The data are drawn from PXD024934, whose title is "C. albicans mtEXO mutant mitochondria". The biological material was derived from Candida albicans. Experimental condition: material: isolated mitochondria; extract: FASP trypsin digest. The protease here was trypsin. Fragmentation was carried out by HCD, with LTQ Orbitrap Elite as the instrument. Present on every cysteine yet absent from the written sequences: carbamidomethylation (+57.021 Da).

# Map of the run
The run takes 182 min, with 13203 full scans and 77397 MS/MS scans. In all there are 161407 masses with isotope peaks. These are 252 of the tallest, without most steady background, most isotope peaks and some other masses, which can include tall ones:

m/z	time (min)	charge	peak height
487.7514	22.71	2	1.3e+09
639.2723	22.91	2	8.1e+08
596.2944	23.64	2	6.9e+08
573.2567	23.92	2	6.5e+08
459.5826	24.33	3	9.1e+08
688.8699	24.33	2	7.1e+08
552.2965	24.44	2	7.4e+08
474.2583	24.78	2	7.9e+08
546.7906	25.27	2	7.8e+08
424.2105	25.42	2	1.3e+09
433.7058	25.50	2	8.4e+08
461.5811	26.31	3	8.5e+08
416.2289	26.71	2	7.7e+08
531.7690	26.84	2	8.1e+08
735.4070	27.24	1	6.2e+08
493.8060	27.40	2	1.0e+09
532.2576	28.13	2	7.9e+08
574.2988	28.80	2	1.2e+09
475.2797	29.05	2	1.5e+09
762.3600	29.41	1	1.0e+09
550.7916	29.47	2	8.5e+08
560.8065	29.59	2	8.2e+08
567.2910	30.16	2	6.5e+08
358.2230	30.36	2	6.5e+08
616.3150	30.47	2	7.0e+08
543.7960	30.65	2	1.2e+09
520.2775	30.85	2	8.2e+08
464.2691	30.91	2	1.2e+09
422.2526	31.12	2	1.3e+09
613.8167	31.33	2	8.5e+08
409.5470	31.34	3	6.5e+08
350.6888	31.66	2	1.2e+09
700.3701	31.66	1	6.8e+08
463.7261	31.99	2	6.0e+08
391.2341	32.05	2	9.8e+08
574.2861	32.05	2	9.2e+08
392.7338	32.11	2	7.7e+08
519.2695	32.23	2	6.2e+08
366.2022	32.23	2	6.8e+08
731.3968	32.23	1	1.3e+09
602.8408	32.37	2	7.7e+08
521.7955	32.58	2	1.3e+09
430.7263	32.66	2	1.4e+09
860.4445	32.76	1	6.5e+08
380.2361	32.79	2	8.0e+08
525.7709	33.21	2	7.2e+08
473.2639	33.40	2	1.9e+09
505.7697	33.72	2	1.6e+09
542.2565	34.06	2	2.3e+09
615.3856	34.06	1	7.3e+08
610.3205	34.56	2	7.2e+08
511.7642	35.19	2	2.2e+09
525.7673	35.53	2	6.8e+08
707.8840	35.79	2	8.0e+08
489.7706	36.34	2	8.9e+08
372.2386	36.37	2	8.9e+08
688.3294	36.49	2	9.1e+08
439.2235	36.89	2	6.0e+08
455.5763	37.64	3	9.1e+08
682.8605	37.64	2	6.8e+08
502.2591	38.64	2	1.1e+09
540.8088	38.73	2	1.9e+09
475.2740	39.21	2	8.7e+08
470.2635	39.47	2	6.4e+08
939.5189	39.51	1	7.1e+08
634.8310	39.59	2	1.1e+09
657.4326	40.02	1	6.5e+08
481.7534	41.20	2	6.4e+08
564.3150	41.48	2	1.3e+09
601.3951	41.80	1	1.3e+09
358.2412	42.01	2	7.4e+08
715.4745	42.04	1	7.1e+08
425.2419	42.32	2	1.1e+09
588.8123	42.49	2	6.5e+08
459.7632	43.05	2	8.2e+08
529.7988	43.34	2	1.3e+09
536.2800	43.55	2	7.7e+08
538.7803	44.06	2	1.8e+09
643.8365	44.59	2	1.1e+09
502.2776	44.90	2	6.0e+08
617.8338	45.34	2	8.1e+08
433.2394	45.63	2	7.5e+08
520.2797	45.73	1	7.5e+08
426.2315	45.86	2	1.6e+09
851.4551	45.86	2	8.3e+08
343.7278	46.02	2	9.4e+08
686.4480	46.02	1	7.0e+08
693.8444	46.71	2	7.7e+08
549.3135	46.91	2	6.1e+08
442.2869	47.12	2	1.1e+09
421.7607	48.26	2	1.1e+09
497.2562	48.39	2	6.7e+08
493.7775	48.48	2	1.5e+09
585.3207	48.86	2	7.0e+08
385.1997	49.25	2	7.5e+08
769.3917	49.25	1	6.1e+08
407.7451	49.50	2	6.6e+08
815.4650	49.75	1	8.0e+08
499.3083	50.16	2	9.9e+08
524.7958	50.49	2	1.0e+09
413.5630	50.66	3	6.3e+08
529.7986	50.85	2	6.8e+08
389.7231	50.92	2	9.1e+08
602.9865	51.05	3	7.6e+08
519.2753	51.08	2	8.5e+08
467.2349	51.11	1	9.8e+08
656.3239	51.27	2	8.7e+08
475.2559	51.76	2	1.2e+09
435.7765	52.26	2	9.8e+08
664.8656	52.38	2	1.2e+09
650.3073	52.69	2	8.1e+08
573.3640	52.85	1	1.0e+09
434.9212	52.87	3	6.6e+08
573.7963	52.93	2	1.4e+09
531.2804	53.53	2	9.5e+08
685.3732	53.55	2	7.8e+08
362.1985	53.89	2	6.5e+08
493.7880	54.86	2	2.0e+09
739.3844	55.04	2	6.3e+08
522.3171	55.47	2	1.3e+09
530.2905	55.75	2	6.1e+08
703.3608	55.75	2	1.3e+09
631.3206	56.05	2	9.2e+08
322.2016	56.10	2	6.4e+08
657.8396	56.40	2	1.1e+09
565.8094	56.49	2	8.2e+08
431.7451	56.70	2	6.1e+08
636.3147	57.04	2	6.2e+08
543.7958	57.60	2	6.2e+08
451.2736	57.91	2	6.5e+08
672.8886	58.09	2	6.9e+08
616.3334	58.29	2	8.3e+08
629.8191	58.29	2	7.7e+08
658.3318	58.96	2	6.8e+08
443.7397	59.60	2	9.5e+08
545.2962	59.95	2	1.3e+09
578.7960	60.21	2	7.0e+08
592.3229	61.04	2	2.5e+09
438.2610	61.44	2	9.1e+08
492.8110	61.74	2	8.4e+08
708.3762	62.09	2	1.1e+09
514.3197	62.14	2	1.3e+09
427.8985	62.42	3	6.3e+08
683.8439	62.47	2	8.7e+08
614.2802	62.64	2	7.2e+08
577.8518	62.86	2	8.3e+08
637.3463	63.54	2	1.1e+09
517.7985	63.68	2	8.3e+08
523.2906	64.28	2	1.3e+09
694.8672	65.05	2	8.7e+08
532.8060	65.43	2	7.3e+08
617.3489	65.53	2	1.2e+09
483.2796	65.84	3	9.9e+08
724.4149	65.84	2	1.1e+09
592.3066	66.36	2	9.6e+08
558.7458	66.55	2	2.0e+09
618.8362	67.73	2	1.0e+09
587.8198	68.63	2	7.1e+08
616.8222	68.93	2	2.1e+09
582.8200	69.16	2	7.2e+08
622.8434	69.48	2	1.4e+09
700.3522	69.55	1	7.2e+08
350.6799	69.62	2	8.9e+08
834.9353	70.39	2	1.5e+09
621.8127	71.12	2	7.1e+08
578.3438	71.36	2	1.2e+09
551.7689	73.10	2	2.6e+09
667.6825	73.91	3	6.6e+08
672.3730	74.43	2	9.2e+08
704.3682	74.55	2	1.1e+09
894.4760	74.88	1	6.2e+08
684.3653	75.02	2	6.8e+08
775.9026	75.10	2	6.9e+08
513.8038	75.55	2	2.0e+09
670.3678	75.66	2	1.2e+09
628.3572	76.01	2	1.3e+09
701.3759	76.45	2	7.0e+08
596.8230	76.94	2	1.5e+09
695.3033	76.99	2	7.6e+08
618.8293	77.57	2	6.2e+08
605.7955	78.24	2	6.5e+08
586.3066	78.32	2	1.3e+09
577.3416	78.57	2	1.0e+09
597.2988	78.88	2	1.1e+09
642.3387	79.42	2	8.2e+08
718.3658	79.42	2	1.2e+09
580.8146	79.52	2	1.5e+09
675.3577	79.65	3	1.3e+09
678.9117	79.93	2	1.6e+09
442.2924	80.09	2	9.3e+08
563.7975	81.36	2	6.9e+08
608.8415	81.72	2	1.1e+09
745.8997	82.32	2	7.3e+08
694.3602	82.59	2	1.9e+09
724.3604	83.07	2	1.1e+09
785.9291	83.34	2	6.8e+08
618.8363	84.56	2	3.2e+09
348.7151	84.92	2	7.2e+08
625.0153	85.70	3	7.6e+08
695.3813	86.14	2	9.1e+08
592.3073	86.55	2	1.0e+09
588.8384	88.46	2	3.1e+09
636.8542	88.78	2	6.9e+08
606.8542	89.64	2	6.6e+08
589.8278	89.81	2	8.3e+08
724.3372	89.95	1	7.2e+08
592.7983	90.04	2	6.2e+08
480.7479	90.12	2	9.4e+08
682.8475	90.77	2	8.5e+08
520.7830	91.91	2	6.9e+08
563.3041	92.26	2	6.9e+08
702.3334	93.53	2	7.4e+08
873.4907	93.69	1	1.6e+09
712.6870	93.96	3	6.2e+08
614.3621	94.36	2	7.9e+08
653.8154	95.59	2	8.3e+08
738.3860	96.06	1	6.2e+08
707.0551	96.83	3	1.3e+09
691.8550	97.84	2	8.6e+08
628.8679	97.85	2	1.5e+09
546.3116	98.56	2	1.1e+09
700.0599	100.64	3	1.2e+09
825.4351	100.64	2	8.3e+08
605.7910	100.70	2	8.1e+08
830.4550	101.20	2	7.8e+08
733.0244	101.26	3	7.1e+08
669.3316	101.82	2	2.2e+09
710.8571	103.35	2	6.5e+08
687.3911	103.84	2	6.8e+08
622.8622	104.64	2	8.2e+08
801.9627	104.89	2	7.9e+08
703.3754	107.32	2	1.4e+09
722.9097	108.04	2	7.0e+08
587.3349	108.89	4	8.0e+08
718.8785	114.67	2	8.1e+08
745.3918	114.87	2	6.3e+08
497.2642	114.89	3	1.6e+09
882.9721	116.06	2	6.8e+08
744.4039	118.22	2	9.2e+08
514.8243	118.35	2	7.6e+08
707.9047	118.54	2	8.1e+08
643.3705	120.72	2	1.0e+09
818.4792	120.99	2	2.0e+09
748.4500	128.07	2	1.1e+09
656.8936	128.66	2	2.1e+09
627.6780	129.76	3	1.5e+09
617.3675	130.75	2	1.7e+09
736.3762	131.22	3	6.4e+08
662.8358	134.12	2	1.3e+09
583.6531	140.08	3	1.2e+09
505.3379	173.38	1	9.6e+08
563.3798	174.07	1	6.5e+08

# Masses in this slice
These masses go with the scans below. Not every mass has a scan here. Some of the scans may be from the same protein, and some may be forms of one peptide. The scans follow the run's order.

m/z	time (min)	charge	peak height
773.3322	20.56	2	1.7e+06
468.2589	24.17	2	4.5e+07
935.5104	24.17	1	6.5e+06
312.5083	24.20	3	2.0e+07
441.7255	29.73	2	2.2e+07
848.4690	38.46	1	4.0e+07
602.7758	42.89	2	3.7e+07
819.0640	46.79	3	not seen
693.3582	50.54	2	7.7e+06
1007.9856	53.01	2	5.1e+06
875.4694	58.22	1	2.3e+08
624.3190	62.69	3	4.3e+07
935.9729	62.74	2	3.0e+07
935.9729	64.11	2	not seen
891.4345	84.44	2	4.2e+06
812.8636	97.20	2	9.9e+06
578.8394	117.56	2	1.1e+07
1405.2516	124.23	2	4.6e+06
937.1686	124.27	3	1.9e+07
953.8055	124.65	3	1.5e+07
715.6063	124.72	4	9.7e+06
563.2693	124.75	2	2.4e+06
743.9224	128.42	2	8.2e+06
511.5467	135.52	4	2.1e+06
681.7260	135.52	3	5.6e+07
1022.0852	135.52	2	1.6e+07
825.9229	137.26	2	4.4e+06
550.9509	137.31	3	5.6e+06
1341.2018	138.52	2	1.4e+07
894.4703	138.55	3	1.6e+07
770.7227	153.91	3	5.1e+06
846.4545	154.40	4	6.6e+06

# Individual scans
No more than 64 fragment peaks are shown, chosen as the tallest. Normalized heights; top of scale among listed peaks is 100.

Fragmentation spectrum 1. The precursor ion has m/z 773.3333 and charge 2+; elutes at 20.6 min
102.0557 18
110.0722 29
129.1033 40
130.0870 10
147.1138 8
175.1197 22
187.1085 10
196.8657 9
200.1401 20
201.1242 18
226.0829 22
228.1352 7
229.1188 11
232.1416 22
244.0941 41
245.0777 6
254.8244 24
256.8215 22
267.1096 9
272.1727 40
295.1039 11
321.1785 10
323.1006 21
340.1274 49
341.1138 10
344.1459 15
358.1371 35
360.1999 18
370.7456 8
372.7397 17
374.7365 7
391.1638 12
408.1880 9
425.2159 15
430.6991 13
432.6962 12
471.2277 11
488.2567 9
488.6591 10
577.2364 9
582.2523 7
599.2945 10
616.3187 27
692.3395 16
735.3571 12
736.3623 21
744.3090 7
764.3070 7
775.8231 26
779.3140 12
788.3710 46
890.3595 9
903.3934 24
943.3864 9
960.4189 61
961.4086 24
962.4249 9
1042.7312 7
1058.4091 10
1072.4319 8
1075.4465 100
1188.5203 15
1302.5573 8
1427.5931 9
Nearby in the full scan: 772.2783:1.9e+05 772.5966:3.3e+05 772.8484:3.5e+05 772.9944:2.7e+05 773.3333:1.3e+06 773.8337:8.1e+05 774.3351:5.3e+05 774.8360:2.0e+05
Top candidate: ENNIDGDGDQQQGR
Match probability: 99%
Runners-up: none
Source protein: Phospholipid-transporting ATPase (DNF2, A0A1D8PMY6)
Annotated peaks:
  102.0557 a1
  175.1197 y1
  200.1401 int. NI-CO
  201.1242 int. ID-CO
  226.0829 b2-H2O
  228.1352 int. NI
  229.1188 int. ID
  232.1416 y2
  244.0941 b2
  340.1274 b3-H2O
  341.1138 b3-NH3
  358.1371 b3
  360.1999 y3
  471.2277 b4
  488.2567 y4
  599.2945 y5-NH3
  616.3187 y5
  788.3710 y7
  903.3934 y8
  943.3864 y9-NH3
  960.4189 y9
  1058.4091 b10
  1075.4465 y10
  1188.5203 y11
  1302.5573 y12

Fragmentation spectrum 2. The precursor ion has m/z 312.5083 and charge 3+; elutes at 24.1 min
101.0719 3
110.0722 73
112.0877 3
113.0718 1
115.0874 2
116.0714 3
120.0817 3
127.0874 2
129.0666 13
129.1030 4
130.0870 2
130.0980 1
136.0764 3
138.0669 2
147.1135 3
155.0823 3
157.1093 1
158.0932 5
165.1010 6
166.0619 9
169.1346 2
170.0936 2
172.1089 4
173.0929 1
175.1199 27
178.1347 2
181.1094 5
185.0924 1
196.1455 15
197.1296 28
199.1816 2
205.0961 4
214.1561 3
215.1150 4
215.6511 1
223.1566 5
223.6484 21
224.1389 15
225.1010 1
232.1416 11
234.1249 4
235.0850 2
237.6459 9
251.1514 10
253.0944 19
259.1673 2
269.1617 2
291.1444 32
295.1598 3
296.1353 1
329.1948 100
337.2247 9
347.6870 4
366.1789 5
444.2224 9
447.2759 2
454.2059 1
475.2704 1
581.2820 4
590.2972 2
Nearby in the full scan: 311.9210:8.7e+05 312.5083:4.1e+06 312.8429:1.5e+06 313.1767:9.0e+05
Top candidate: QIIHDPGR
Match probability: 99%
Runners-up: none
Source protein: Large ribosomal subunit protein uL2 (RPL2, A0A1D8PF08)
Annotated peaks:
  101.0719 a1
  110.0722 Imm-H
  112.0877 Imm-R-NH3
  127.0874 int. PG-CO
  155.0823 int. PG
  157.1093 y1-H2O
  158.0932 y1-NH3
  165.1010 y3 2+
  175.1199 y1
  214.1561 a2
  215.1150 y2-NH3
  223.1566 int. IH-CO
  224.1389 b2-H2O
  225.1010 int. HD-CO
  232.1416 y2
  237.6459 b4-H2O 2+
  251.1514 int. IH
  253.0944 int. HD
  291.1444 y5 2+
  295.1598 b5-H2O 2+
  329.1948 y3
  337.2247 b3-H2O
  347.6870 y6 2+
  366.1789 int. IHD
  444.2224 y4
  475.2704 b4-NH3
  581.2820 y5
  590.2972 b5-NH3

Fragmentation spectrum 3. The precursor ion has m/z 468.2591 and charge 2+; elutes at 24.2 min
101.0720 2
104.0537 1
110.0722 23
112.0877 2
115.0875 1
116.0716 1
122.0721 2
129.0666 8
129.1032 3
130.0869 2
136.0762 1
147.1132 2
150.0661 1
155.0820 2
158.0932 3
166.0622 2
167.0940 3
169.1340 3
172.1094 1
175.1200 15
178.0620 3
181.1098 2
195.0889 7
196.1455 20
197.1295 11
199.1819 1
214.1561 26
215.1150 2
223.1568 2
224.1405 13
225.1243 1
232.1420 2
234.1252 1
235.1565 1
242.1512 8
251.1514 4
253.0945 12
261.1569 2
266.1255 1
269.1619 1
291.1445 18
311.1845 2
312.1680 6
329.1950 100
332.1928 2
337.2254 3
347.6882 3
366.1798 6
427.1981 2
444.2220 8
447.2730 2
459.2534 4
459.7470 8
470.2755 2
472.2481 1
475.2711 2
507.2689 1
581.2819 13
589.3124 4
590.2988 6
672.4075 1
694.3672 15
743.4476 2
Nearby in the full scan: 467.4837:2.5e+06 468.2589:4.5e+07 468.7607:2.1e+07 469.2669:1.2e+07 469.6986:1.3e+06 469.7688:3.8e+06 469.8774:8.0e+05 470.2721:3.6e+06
The same neutral mass as scan 2, in a different charge state and at about the same time. The peaks in common include scan 2's y1, y2, y3, y4, y5, y5 2+ and y6 2+.
Top candidate: QIIHDPGR
Match probability: 99%
Runners-up: none
Source protein: Large ribosomal subunit protein uL2 (RPL2, A0A1D8PF08)
Annotated peaks:
  101.0720 a1
  110.0722 Imm-H
  112.0877 Imm-R-NH3
  155.0820 int. PG
  158.0932 y1-NH3
  175.1200 y1
  214.1561 a2
  215.1150 y2-NH3
  223.1568 int. IH-CO
  224.1405 b2-H2O
  225.1243 b2-NH3
  232.1420 y2
  242.1512 b2
  251.1514 int. IH
  253.0945 int. HD
  291.1445 y5 2+
  311.1845 y3-H2O
  312.1680 y3-NH3
  329.1950 y3
  337.2254 b3-H2O
  347.6882 y6 2+
  366.1798 int. IHD
  427.1981 y4-NH3
  444.2220 y4
  459.2534 parent-H2O 2+
  459.7470 parent-NH3 2+
  475.2711 b4-NH3
  581.2819 y5
  589.3124 b5-H2O
  590.2988 b5-NH3
  694.3672 y6

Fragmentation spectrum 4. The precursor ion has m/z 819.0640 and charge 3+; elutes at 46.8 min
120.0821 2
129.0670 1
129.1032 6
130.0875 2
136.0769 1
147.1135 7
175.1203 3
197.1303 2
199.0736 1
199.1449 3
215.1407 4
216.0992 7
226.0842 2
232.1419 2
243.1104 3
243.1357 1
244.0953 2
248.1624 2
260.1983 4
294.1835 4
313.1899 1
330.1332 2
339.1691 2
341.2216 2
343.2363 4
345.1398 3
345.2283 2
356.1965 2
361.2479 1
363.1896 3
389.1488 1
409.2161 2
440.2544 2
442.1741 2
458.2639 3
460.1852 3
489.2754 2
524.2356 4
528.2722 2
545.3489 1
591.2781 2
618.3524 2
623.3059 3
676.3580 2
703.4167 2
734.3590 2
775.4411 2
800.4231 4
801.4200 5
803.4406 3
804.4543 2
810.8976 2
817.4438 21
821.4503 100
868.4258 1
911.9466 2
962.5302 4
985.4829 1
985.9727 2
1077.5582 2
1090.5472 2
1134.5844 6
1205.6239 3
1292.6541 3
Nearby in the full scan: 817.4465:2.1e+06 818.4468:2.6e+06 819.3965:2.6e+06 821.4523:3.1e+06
Top candidate: ELNQFSVESSNEEESKKNDIK selected as M+1
Match probability: 90%
Runners-up: none
Annotated peaks:
  120.0821 Imm-F
  129.1032 y1-H2O
  130.0875 y1-NH3
  147.1135 y1
  215.1407 a2
  243.1357 b2
  260.1983 y2
  339.1691 b3-H2O
  489.2754 y4
  868.4258 y15 2+
  911.9466 y16 2+
  985.4829 y17 2+
Probable second peptide in the scan: TNESAGDGTTSATVLGR, charge 2, m/z 818.90; its peaks: y1 175.1203, b2 216.0992, y2 232.1419, y3 345.2283, y7 703.4167, y10 962.5302, y11 1077.5582, y12 1134.5844, y13 1205.6239, y14 1292.6541

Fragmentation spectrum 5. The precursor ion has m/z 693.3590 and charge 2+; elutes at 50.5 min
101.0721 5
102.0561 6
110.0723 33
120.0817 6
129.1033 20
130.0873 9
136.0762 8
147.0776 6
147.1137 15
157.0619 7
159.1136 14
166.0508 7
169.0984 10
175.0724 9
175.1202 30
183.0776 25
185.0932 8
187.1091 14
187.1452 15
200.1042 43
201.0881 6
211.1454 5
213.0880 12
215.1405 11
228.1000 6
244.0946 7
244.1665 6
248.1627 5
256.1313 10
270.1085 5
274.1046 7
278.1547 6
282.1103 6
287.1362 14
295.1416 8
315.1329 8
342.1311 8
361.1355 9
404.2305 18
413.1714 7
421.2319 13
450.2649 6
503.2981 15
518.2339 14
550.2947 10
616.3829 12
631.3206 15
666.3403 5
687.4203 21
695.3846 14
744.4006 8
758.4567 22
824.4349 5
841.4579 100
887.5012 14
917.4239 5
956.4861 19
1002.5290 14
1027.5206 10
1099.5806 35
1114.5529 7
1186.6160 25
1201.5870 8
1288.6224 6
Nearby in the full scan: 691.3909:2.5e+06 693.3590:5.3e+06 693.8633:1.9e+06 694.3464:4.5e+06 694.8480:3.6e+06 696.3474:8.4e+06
Top candidate: AQSPDEAALVGTAR
Match probability: 99%
Runners-up: none
Source protein: Phospholipid-transporting ATPase (DNF2, A0A1D8PMY6)
Annotated peaks:
  101.0721 Imm-Q
  102.0561 Imm-E
  175.1202 y1
  183.0776 b2-NH3
  200.1042 b2
  270.1085 b3-NH3
  287.1362 b3
  342.1311 int. PDE
  404.2305 y4
  413.1714 int. PDEA
  503.2981 y5
  550.2947 y11 2+
  616.3829 y6
  687.4203 y7
  758.4567 y8
  887.5012 y9
  1002.5290 y10
  1099.5806 y11
  1186.6160 y12
Probable second peptide in the scan: VSSSADPLLNNDR, charge 2, m/z 694.35; its peaks: b2 187.1091, y4 518.2339, y5 631.3206, y6 744.4006, y7 841.4579, y8 956.4861, y9 1027.5206, y10 1114.5529, y11 1201.5870, y12 1288.6224

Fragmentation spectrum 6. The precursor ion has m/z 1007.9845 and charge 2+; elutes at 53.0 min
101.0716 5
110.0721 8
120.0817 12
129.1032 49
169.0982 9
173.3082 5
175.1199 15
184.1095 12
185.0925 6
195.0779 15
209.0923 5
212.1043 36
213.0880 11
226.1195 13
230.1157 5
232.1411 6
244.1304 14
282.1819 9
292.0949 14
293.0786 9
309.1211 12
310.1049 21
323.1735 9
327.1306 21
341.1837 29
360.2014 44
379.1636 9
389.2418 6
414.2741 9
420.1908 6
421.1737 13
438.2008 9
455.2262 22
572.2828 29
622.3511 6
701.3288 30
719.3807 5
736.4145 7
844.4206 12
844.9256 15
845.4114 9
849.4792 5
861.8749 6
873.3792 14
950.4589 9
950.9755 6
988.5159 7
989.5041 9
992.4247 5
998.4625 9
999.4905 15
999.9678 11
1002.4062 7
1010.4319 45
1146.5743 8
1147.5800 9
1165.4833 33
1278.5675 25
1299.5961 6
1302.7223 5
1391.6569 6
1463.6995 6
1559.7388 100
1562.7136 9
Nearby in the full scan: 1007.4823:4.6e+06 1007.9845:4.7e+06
Top candidate: NPDKPAIIYEGDEPDQGR selected as M+1
Match probability: 99%
Runners-up: none
Source protein: Acetyl-coenzyme A synthetase 1 (ACS1, O94049)
Annotated peaks:
  101.0716 Imm-Q
  169.0982 int. PA
  175.1199 y1
  184.1095 a2
  185.0925 int. PD-CO
  195.0779 b2-NH3
  212.1043 b2
  213.0880 int. PD
  232.1411 y2
  244.1304 int. DK
  282.1819 int. PAI
  309.1211 b3-H2O
  310.1049 b3-NH3
  327.1306 b3
  341.1837 int. PDK
  360.2014 y3
  438.2008 b4-NH3
  455.2262 b4
  572.2828 y5
  701.3288 y6
  719.3807 b7-NH3
  736.4145 b7
  844.4206 y15 2+
  844.9256 y15 2+ isotope
  849.4792 b8
  873.3792 y8
  950.4589 y17 2+
  998.4625 parent-H2O 2+
  1002.4062 y9
  1165.4833 y10
  1278.5675 y11
  1391.6569 y12
  1559.7388 y14

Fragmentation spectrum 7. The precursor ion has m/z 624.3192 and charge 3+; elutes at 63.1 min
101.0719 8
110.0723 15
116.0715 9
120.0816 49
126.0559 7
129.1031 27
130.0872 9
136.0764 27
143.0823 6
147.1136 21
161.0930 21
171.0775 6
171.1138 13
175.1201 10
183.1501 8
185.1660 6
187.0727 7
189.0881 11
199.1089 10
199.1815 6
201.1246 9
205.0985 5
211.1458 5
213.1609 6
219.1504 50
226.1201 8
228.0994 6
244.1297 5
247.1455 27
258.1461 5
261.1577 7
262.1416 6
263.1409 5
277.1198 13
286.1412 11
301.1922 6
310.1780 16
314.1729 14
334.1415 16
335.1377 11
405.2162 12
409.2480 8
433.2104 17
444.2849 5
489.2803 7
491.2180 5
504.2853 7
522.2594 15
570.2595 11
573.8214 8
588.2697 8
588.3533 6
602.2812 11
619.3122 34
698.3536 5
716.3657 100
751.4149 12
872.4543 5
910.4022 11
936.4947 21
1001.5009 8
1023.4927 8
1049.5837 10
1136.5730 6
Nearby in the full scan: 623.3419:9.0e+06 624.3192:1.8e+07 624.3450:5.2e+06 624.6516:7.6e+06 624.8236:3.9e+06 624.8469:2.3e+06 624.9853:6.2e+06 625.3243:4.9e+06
Top candidate: TSGNYVIIIGHNPDENK
Match probability: 90%
Runners-up: none
Source protein: Large ribosomal subunit protein uL2 (RPL2, A0A1D8PF08)
Annotated peaks:
  110.0723 Imm-H
  129.1031 y1-H2O
  130.0872 y1-NH3
  136.0764 Imm-Y
  147.1136 y1
  161.0930 a2
  171.0775 b2-H2O
  189.0881 b2
  228.0994 b3-H2O
  244.1297 y2-NH3
  261.1577 y2
  602.2812 y5
  910.4022 y8
  1023.4927 y9
  1136.5730 y10
Probable second peptide in the scan: VFEGVPPPYDK, charge 2, m/z 624.32; its peaks: b2 247.1455, y2 262.1416, b4 433.2104, y4 522.2594, y5 619.3122, y6 716.3657, y8 872.4543, y9 1001.5009

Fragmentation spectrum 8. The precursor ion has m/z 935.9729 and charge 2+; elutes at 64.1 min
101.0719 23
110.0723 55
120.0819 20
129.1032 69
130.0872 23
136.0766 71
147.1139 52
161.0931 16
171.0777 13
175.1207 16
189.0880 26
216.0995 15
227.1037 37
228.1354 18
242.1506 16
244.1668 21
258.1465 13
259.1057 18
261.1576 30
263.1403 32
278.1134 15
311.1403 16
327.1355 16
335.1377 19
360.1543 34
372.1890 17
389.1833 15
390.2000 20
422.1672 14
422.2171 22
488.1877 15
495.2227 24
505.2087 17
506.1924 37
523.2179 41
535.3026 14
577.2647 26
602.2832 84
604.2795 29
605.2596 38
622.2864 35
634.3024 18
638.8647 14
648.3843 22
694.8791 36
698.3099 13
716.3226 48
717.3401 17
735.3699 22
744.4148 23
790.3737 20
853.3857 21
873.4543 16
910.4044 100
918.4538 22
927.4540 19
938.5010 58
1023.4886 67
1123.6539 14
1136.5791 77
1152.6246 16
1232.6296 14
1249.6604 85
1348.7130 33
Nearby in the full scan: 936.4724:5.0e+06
The same neutral mass as scan 7, in a different charge state. Recurring here: scan 7's b2, y1, y2, y5, y8, y9 and y10.
Top candidate: TSGNYVIIIGHNPDENK
Match probability: 99%
Runners-up: none
Source protein: Large ribosomal subunit protein uL2 (RPL2, A0A1D8PF08)
Annotated peaks:
  110.0723 Imm-H
  129.1032 y1-H2O
  130.0872 y1-NH3
  136.0766 Imm-Y
  147.1139 y1
  161.0931 a2
  171.0777 b2-H2O
  189.0880 b2
  259.1057 int. SGN
  261.1576 y2
  263.1403 int. YV
  278.1134 int. NY
  335.1377 int. GNY
  360.1543 b4
  372.1890 y3-H2O
  390.2000 y3
  422.1672 int. SGNY
  422.2171 int. IGHN
  495.2227 a5
  505.2087 b5-H2O
  506.1924 b5-NH3
  523.2179 b5
  602.2832 y5
  604.2795 b6-H2O
  605.2596 b6-NH3
  622.2864 b6
  698.3099 y6-H2O
  716.3226 y6
  735.3699 b7
  853.3857 y7
  910.4044 y8
  927.4540 parent-NH3 2+
  1023.4886 y9
  1136.5791 y10
  1232.6296 y11-NH3
  1249.6604 y11
  1348.7130 y12

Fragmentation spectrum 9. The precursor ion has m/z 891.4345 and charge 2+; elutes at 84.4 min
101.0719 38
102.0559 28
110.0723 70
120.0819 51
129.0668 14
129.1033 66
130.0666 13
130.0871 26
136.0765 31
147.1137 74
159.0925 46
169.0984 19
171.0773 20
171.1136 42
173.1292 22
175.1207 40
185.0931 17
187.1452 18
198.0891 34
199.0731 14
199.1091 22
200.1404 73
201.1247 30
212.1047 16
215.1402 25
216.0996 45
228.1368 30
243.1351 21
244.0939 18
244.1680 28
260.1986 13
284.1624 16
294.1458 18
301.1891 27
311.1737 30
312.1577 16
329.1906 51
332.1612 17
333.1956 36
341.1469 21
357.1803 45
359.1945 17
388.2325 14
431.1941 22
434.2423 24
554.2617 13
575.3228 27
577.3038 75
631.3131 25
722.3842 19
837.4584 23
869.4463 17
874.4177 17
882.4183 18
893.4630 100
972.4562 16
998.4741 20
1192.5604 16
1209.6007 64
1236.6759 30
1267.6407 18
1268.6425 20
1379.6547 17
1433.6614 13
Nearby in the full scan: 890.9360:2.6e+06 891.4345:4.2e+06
Top candidate: QSIENPNEFFTQQAK selected as M+1
Match probability: 90%
Runners-up: none
Source protein: Acetyl-coenzyme A synthetase 1 (ACS1, O94049)
Annotated peaks:
  101.0719 a1
  102.0559 Imm-E
  120.0819 Imm-F
  129.1033 y1-H2O
  130.0871 y1-NH3
  147.1137 y1
  198.0891 b2-H2O
  199.0731 b2-NH3
  200.1404 y2-H2O
  201.1247 y2-NH3
  216.0996 b2
  301.1891 a3
  311.1737 b3-H2O
  312.1577 b3-NH3
  329.1906 b3
  341.1469 int. ENP
  357.1803 int. IEN
  554.2617 b5-H2O
  575.3228 y5
  722.3842 y6
  869.4463 y7
  882.4183 parent-NH3 2+
  1192.5604 y10-NH3
  1209.6007 y10

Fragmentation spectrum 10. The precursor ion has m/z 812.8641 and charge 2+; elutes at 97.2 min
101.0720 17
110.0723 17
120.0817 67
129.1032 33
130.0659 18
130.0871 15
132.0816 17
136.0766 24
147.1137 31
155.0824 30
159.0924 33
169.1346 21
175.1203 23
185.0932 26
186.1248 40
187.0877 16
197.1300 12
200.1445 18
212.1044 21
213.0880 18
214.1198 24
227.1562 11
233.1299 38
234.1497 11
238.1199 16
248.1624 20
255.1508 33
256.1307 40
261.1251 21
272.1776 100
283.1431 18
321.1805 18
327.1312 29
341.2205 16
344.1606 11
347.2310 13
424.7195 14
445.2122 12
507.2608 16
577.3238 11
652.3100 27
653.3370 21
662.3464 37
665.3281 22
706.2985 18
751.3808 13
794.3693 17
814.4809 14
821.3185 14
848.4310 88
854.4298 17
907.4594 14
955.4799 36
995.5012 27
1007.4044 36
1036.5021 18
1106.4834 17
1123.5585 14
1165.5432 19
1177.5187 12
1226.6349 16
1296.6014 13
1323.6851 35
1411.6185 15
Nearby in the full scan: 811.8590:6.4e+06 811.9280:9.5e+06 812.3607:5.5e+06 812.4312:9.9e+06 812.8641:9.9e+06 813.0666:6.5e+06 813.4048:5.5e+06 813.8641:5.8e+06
Top candidate: NVSFAVWDCGGQER
Match probability: 99%
Runners-up: none
Source protein: Arf3p (ARF3, A0A1D8PJ64)
Annotated peaks:
  101.0720 Imm-Q
  120.0817 Imm-F
  159.0924 Imm-W
  175.1203 y1
  186.1248 a2
  214.1198 b2
  283.1431 b3-H2O
  706.2985 y6
  821.3185 y7
  1007.4044 y8
  1106.4834 y9
  1177.5187 y10
  1411.6185 y12
Probable second peptide in the scan: WIPGTITNYTEVTK, charge 2, m/z 811.93; its peaks: y1 147.1137, y2 248.1624, y3 347.2310, y5 577.3238, y7 854.4298, y8 955.4799, y11 1226.6349, y12 1323.6851

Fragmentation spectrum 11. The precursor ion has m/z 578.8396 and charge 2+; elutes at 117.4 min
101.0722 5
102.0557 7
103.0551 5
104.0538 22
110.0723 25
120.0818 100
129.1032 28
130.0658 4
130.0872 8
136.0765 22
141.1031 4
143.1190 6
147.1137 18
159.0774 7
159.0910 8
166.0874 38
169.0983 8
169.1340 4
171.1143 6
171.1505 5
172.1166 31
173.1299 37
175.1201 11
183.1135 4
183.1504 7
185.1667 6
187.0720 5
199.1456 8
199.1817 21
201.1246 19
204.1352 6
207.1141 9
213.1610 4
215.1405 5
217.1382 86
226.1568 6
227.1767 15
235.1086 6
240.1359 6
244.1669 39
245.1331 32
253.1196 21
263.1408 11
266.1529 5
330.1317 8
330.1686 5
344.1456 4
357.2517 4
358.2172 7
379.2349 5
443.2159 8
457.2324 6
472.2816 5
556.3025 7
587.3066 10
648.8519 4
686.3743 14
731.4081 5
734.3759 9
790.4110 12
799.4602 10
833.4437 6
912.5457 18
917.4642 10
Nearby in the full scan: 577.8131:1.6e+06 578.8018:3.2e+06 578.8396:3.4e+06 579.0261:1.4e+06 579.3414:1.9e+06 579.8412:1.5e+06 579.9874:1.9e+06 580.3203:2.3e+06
Top candidate: MILLVDDLPK
Match probability: 99%
Runners-up: none
Source protein: Acetyl-coenzyme A synthetase 1 (ACS1, O94049)
Annotated peaks:
  104.0538 Imm-M
  129.1032 y1-H2O
  130.0872 y1-NH3
  147.1137 y1
  217.1382 a2
  226.1568 y2-H2O
  244.1669 y2
  245.1331 b2
  330.1317 int. VDD
  344.1456 int. DDL
  357.2517 y3
  358.2172 b3
  443.2159 int. LVDD
  472.2816 y4
  587.3066 y5
  686.3743 y6
  799.4602 y7
  912.5457 y8

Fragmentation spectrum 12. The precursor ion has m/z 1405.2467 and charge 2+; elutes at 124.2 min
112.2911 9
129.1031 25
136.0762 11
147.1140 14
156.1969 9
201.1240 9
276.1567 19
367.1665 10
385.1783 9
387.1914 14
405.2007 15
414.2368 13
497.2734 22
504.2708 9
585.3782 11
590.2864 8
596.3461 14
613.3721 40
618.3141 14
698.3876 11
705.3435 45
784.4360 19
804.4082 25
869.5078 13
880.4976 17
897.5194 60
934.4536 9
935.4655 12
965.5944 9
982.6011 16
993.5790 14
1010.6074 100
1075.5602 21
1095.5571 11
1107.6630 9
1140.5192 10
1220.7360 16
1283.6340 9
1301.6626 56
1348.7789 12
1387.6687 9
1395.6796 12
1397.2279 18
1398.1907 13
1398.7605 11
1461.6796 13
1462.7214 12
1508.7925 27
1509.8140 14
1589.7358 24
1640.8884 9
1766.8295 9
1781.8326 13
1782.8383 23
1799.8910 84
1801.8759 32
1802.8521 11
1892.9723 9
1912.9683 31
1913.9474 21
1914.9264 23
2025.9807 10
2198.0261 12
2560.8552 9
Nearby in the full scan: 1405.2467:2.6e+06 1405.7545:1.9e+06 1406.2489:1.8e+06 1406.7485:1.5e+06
Top candidate: KASLNVGNILPLGACPEGTIVSNVEEK
Match probability: 99%
Runners-up: none
Source protein: Large ribosomal subunit protein uL2 (RPL2, A0A1D8PF08)
Annotated peaks:
  129.1031 y1-H2O
  147.1140 y1
  201.1240 int. SL
  276.1567 y2
  387.1914 y3-H2O
  405.2007 y3
  414.2368 int. SLNV
  497.2734 b5-NH3
  504.2708 y4
  585.3782 a6
  596.3461 b6-NH3
  613.3721 b6
  618.3141 y5
  705.3435 y6
  784.4360 b8
  804.4082 y7
  880.4976 b9-NH3
  897.5194 b9
  993.5790 b10-NH3
  1010.6074 b10
  1075.5602 y10
  1107.6630 b11
  1220.7360 b12
  1283.6340 y12-H2O
  1301.6626 y12
  1348.7789 b14
  1461.6796 y13
  1589.7358 y15
  1782.8383 y17-NH3
  1799.8910 y17
  1892.9723 b19
  1912.9683 y18

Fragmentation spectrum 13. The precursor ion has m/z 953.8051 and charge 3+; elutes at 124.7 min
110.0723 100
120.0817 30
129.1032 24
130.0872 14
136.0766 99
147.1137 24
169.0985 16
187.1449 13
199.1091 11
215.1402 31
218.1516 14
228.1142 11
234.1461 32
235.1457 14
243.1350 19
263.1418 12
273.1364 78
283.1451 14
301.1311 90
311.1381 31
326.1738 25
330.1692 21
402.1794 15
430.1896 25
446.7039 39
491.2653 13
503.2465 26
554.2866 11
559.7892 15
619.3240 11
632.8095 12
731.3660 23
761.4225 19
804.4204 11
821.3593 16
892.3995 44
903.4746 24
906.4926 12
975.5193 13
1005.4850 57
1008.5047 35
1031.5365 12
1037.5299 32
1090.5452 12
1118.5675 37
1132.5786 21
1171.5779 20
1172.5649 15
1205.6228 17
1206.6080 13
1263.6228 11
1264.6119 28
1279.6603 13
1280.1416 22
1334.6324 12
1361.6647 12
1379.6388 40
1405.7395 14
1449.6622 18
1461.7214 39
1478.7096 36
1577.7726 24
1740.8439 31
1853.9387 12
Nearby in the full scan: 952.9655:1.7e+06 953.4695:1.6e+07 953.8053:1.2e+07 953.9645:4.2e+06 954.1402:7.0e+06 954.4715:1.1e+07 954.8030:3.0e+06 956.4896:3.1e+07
Top candidate: HYFTGTNALIYVVDSSDVDRLEESK selected as M+1
Match probability: 99%
Runners-up: none
Source protein: Arf3p (ARF3, A0A1D8PJ64)
Annotated peaks:
  110.0723 Imm-H
  120.0817 Imm-F
  129.1032 y1-H2O
  130.0872 y1-NH3
  136.0766 Imm-Y
  147.1137 y1
  215.1402 int. LE-CO
  234.1461 y2
  235.1457 int. YV-CO
  243.1350 int. LE
  263.1418 int. YV
  273.1364 a2
  301.1311 b2
  402.1794 b7-H2O 2+
  430.1896 b3-H2O
  446.7039 b8 2+
  503.2465 b9 2+
  559.7892 b10 2+
  632.8095 y11 2+
  761.4225 y6
  821.3593 b7
  892.3995 b8
  975.5193 y8
  1005.4850 b9
  1090.5452 y9
  1118.5675 b10
  1263.6228 b11-H2O
  1264.6119 y11
  1379.6388 y12
  1478.7096 y13
  1577.7726 y14
  1740.8439 y15
  1853.9387 y16

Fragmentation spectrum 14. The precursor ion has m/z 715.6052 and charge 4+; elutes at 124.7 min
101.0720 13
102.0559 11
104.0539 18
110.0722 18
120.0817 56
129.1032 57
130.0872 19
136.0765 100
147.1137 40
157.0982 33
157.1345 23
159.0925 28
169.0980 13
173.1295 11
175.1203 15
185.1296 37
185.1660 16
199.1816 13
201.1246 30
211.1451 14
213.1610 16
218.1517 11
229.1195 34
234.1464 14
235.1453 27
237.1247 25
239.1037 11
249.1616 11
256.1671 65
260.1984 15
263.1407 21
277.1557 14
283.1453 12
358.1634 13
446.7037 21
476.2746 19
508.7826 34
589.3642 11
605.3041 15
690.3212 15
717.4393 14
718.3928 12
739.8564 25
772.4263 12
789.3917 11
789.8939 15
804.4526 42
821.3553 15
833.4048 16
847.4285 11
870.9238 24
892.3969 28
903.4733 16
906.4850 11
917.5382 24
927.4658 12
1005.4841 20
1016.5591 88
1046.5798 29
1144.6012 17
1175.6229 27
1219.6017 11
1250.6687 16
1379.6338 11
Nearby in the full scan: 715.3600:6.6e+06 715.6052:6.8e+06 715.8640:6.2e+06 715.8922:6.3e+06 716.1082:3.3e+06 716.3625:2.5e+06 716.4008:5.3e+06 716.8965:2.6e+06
Top candidate: HYFTGTNALIYVVDSSDVDRLEESK selected as M+1
Match probability: 90%
Runners-up: none
Source protein: Arf3p (ARF3, A0A1D8PJ64)
Annotated peaks:
  102.0559 Imm-E
  110.0722 Imm-H
  120.0817 Imm-F
  129.1032 y1-H2O
  130.0872 y1-NH3
  136.0765 Imm-Y
  147.1137 y1
  234.1464 y2
  446.7037 b8 2+
  690.3212 y12 2+
  739.8564 y13 2+
  789.3917 y14 2+
  789.8939 y14 2+ isotope
  821.3553 b7
  870.9238 y15 2+
  892.3969 b8
  927.4658 y16 2+
  1005.4841 b9
  1379.6338 y12

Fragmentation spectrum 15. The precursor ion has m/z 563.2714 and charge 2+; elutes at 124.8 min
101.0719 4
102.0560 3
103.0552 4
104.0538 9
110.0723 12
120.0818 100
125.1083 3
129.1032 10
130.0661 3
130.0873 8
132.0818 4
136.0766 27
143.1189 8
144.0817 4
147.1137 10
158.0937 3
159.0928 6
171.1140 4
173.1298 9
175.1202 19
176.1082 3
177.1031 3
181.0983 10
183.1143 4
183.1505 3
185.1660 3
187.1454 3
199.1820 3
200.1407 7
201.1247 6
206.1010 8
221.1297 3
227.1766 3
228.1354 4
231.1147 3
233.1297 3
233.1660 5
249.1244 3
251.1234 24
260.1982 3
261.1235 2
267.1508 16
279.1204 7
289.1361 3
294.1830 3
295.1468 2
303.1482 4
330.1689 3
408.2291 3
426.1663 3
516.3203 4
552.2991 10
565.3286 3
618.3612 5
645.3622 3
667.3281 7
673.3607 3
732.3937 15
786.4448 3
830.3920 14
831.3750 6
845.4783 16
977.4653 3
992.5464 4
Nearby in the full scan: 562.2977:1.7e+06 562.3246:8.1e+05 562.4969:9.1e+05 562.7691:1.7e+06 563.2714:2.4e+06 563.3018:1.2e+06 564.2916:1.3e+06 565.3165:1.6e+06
Top candidate: FFYDFVMR selected as M+1
Match probability: 99%
Runners-up: none
Source protein: Phospholipid-transporting ATPase (DNF2, A0A1D8PMY6)
Annotated peaks:
  104.0538 Imm-M
  120.0818 Imm-F
  136.0766 Imm-Y
  158.0937 y1-NH3
  175.1202 y1
  267.1508 a2
  289.1361 y2-NH3
  295.1468 b2
  426.1663 int. FYD
  552.2991 y4
  667.3281 y5
  830.3920 y6
  977.4653 y7

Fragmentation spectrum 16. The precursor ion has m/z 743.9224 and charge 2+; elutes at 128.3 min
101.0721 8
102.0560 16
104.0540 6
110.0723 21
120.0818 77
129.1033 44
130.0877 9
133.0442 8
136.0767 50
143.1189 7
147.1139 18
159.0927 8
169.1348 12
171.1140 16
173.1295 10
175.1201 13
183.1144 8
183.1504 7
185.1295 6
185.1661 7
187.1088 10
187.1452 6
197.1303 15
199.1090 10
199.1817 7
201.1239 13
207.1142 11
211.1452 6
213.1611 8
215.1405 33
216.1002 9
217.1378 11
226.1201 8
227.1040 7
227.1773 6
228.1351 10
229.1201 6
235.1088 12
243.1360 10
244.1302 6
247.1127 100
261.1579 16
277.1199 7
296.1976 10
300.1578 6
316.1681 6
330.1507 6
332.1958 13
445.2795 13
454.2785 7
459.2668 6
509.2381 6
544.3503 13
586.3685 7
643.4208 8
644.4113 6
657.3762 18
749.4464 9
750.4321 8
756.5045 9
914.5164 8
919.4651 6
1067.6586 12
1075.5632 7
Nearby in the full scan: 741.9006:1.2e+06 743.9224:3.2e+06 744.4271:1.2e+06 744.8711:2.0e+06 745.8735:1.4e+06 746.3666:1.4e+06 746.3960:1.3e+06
Top candidate: ELTNCLLVVLANK
Match probability: 99%
Runners-up: none
Source protein: Arf3p (ARF3, A0A1D8PJ64)
Annotated peaks:
  102.0560 a1
  129.1033 y1-H2O
  130.0877 y1-NH3
  133.0442 Imm-C(cam)
  147.1139 y1
  215.1405 a2
  243.1360 b2
  244.1302 y2-NH3
  261.1579 y2
  332.1958 y3
  445.2795 y4
  544.3503 y5
  643.4208 y6
  756.5045 y7

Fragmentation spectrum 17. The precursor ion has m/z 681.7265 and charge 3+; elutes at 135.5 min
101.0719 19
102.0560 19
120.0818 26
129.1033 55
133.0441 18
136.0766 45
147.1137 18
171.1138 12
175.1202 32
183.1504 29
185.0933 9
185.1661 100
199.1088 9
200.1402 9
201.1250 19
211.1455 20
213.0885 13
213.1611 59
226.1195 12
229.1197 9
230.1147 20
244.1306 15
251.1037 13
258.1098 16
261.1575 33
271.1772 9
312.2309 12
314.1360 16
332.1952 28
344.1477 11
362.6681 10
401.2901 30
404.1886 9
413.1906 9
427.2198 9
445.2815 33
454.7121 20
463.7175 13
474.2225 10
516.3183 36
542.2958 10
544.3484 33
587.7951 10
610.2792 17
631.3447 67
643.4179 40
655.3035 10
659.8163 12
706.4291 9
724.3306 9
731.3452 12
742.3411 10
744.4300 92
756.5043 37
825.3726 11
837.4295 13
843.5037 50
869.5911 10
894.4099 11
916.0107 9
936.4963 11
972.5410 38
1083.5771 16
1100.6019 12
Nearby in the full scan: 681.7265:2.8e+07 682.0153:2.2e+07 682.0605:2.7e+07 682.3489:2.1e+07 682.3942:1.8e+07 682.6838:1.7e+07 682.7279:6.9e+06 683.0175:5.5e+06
Compared with scan 16, this peptide measures about 556.33 Da heavier. The peaks in common include scan 16's y1, y2, y3, y4, y5, y6 and y7.
Top candidate: IVTDKELTNCLLVVLANK
Match probability: 99%
Runners-up: none
Source protein: Arf3p (ARF3, A0A1D8PJ64)
Annotated peaks:
  102.0560 Imm-E
  129.1033 y1-H2O
  133.0441 Imm-C(cam)
  147.1137 y1
  185.1661 a2
  213.1611 b2
  244.1306 y2-NH3
  261.1575 y2
  312.2309 int. LVV
  332.1952 y3
  445.2815 y4
  474.2225 int. TDKE
  544.3484 y5
  587.7951 b10 2+
  643.4179 y6
  756.5043 y7
  869.5911 y8
  916.0107 y16 2+
Probable second peptide in the scan: TPDLGGNSTTQEVIDDIIR, charge 3, m/z 682.02; its peaks: y1 175.1202, b2 199.1088, b3 314.1360, y3 401.2901, b4 427.2198, y4 516.3183, y5 631.3447, b8 742.3411, y6 744.4300, y7 843.5037, y8 972.5410, y9 1100.6019

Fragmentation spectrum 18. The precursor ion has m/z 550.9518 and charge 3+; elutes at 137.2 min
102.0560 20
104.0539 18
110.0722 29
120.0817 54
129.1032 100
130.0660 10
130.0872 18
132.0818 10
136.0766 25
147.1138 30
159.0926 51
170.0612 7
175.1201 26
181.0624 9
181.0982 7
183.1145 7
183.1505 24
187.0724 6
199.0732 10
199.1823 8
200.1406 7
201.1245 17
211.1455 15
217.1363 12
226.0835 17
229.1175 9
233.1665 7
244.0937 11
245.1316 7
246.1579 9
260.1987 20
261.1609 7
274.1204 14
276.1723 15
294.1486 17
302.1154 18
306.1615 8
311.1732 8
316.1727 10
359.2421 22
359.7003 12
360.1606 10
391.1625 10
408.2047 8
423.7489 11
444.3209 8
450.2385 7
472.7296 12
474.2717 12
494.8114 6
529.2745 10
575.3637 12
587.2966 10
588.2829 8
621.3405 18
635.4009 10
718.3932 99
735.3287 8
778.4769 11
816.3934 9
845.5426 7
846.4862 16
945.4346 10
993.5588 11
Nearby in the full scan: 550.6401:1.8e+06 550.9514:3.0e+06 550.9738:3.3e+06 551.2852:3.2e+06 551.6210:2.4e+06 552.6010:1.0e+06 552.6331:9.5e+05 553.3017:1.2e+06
Top candidate: ENLDWFKPFDLAR
Match probability: 99%
Runners-up: none
Source protein: Acetyl-coenzyme A synthetase 1 (ACS1, O94049)
Annotated peaks:
  102.0560 a1
  120.0817 Imm-F
  159.0926 Imm-W
  175.1201 y1
  226.0835 b2-H2O
  244.0937 b2
  246.1579 y2
  311.1732 y5 2+
  359.2421 y3
  359.7003 y6 2+
  360.1606 int. PFD
  423.7489 y7 2+
  474.2717 y4
  621.3405 y5
  718.3932 y6
  846.4862 y7
  993.5588 y8

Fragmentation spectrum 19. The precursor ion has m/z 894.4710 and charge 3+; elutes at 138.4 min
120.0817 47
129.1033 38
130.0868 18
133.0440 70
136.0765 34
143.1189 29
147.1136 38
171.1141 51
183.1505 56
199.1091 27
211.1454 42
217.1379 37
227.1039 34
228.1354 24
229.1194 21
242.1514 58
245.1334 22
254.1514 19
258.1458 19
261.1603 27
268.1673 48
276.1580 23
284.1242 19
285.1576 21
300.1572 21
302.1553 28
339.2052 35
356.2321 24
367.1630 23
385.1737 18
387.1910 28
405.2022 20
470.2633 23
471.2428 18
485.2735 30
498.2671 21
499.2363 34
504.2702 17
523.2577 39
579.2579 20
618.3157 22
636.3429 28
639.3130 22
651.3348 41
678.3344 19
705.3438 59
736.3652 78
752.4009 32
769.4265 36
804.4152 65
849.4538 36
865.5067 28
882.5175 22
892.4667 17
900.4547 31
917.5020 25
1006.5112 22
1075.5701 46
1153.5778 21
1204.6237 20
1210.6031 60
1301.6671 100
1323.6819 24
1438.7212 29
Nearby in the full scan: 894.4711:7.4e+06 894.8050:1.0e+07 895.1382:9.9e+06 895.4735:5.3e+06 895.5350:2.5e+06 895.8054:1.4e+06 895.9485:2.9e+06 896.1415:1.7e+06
Against scan 12, this peptide measures about 128.09 Da lighter. The peaks in common include scan 12's y2, y3, y4, y5, y6, y7, y10 and y12. Shifted by that mass: that scan's b6 to 485.2735 (b5 here), b9 to 769.4265 (b8 here), b10 to 882.5175 (b9 here).
Top candidate: ASLNVGNILPLGACPEGTIVSNVEEK
Match probability: 99%
Runners-up: none
Source protein: Large ribosomal subunit protein uL2 (RPL2, A0A1D8PF08)
Annotated peaks:
  129.1033 y1-H2O
  130.0868 y1-NH3
  133.0440 Imm-C(cam)
  147.1136 y1
  242.1514 int. LGA
  254.1514 b3-H2O
  258.1458 y2-H2O
  268.1673 int. PLG
  276.1580 y2
  284.1242 int. PEG
  285.1576 int. GNI
  339.2052 int. PLGA
  385.1737 int. PEGT
  387.1910 y3-H2O
  405.2022 y3
  485.2735 b5
  499.2363 int. PLGAC
  504.2702 y4
  618.3157 y5
  639.3130 b7-NH3
  651.3348 y12 2+
  705.3438 y6
  752.4009 b8-NH3
  769.4265 b8
  804.4152 y7
  882.5175 b9
  900.4547 y17 2+
  917.5020 y8
  1075.5701 y10
  1204.6237 y11
  1301.6671 y12

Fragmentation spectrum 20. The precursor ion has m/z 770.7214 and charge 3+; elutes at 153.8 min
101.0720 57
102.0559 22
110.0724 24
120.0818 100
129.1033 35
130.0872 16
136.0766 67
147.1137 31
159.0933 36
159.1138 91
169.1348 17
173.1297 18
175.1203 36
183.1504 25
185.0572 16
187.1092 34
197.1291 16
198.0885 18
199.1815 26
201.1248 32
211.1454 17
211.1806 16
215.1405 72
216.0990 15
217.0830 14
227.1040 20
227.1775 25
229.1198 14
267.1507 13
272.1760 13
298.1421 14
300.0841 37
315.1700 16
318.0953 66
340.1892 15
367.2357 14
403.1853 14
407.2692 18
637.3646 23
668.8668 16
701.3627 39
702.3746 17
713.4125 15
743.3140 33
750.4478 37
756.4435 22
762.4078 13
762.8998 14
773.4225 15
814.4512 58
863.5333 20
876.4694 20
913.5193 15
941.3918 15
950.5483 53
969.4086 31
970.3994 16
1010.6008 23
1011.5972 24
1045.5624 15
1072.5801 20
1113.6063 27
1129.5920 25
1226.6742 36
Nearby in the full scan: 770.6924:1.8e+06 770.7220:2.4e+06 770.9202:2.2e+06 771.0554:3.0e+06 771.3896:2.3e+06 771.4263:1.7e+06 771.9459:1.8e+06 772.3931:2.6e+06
Top candidate: FGHNASEPEIVDTVISYYLR
Match probability: 90%
Runners-up: none
Source protein: Phospholipid-transporting ATPase (DNF2, A0A1D8PMY6)
Annotated peaks:
  102.0559 Imm-E
  110.0724 Imm-H
  120.0818 Imm-F
  136.0766 Imm-Y
  175.1203 y1
  340.1892 int. PEI
  701.3627 y5
  743.3140 b7
  814.4512 y6
  913.5193 y7
  969.4086 b9
  1129.5920 y9
Probable second peptide in the scan: SVQSEFILTEFLK, charge 2, m/z 770.92; its peaks: y1 147.1137, b2 187.1092, b3 315.1700, y3 407.2692, y6 750.4478, y7 863.5333, y8 1010.6008, y10 1226.6742

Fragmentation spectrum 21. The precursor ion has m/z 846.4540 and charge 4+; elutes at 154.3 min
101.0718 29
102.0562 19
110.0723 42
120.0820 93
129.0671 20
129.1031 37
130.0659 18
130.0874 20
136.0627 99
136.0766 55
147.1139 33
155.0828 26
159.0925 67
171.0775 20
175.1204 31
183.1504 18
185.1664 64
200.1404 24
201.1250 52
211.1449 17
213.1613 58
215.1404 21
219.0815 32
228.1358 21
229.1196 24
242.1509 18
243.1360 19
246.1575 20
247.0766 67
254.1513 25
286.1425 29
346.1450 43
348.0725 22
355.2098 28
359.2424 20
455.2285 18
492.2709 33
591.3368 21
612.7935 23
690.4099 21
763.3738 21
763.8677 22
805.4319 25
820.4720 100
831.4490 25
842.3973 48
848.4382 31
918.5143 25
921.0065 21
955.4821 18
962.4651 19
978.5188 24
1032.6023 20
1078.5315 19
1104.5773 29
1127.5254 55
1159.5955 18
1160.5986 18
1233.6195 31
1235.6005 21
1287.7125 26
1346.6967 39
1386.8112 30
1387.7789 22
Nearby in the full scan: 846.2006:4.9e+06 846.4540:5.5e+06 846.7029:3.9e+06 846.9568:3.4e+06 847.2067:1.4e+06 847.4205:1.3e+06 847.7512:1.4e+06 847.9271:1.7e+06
Top candidate: VLAGEEDQLGDISTLSNPGVVQQIIDVVHHAK selected as M+1
Match probability: 90%
Runners-up: none
Source protein: Acetyl-coenzyme A synthetase 1 (ACS1, O94049)
Annotated peaks:
  101.0718 Imm-Q
  102.0562 Imm-E
  110.0723 Imm-H
  129.1031 y1-H2O
  130.0874 y1-NH3
  147.1139 y1
  185.1664 a2
  200.1404 y2-H2O
  201.1250 y2-NH3
  213.1613 b2
  242.1509 int. LAG
  254.1513 int. PGV
  286.1425 int. LGD
  355.2098 y3
  492.2709 y4
  591.3368 y5
  690.4099 y6
  805.4319 y7
  820.4720 y15 2+
  842.3973 b8
  918.5143 y8
  921.0065 y17 2+
  955.4821 b9
  1127.5254 b11
  1287.7125 y11
  1386.8112 y12

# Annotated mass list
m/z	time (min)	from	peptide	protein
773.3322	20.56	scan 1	ENNIDGDGDQQQGR	DNF2
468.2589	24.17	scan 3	QIIHDPGR	RPL2
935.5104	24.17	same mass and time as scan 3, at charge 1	QIIHDPGR	RPL2
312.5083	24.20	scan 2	QIIHDPGR	RPL2
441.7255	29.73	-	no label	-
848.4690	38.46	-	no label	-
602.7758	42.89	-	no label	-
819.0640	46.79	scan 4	ELNQFSVESSNEEESKKNDIK selected as M+1	-
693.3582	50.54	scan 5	AQSPDEAALVGTAR	DNF2
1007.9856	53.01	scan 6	NPDKPAIIYEGDEPDQGR selected as M+1	ACS1
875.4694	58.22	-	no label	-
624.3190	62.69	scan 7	TSGNYVIIIGHNPDENK	RPL2
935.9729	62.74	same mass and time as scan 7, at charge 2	TSGNYVIIIGHNPDENK	RPL2
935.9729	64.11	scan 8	TSGNYVIIIGHNPDENK	RPL2
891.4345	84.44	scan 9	QSIENPNEFFTQQAK selected as M+1	ACS1
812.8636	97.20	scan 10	NVSFAVWDCGGQER	ARF3
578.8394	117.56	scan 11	MILLVDDLPK	ACS1
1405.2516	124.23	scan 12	KASLNVGNILPLGACPEGTIVSNVEEK	RPL2
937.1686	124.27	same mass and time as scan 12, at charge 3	KASLNVGNILPLGACPEGTIVSNVEEK	RPL2
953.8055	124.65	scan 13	HYFTGTNALIYVVDSSDVDRLEESK selected as M+1	ARF3
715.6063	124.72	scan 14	HYFTGTNALIYVVDSSDVDRLEESK selected as M+1	ARF3
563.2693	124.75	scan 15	FFYDFVMR selected as M+1	DNF2
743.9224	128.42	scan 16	ELTNCLLVVLANK	ARF3
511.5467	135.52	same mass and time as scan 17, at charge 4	IVTDKELTNCLLVVLANK	ARF3
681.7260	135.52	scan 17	IVTDKELTNCLLVVLANK	ARF3
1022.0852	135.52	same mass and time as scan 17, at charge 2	IVTDKELTNCLLVVLANK	ARF3
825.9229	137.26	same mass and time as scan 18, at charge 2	ENLDWFKPFDLAR	ACS1
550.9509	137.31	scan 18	ENLDWFKPFDLAR	ACS1
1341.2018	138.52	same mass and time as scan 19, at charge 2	ASLNVGNILPLGACPEGTIVSNVEEK	RPL2
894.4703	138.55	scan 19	ASLNVGNILPLGACPEGTIVSNVEEK	RPL2
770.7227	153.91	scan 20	FGHNASEPEIVDTVISYYLR	DNF2
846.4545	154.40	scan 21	VLAGEEDQLGDISTLSNPGVVQQIIDVVHHAK selected as M+1	ACS1

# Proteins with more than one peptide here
- Scans 1, 5, 15 and 20: 4 peptides of Phospholipid-transporting ATPase (DNF2, A0A1D8PMY6). These scans cover residues 414-427, 891-904, 1136-1155 and 1507-1514 of its 1716 residues.
- Scans 2, 3, 7, 8, 12 and 19: 4 peptides of Large ribosomal subunit protein uL2 (RPL2, A0A1D8PF08). These scans cover residues 47-54, 93-119 and 129-145 of its 254 residues.
- Scans 6, 9, 11, 18 and 21: 5 peptides of Acetyl-coenzyme A synthetase 1 (ACS1, O94049). These scans cover residues 46-73, 110-127, 620-629 and 643-674 of its 675 residues.
- Scans 10, 13, 14, 16 and 17: 4 peptides of Arf3p (ARF3, A0A1D8PJ64). These scans cover residues 56-69, 76-100 and 106-123 of its 175 residues.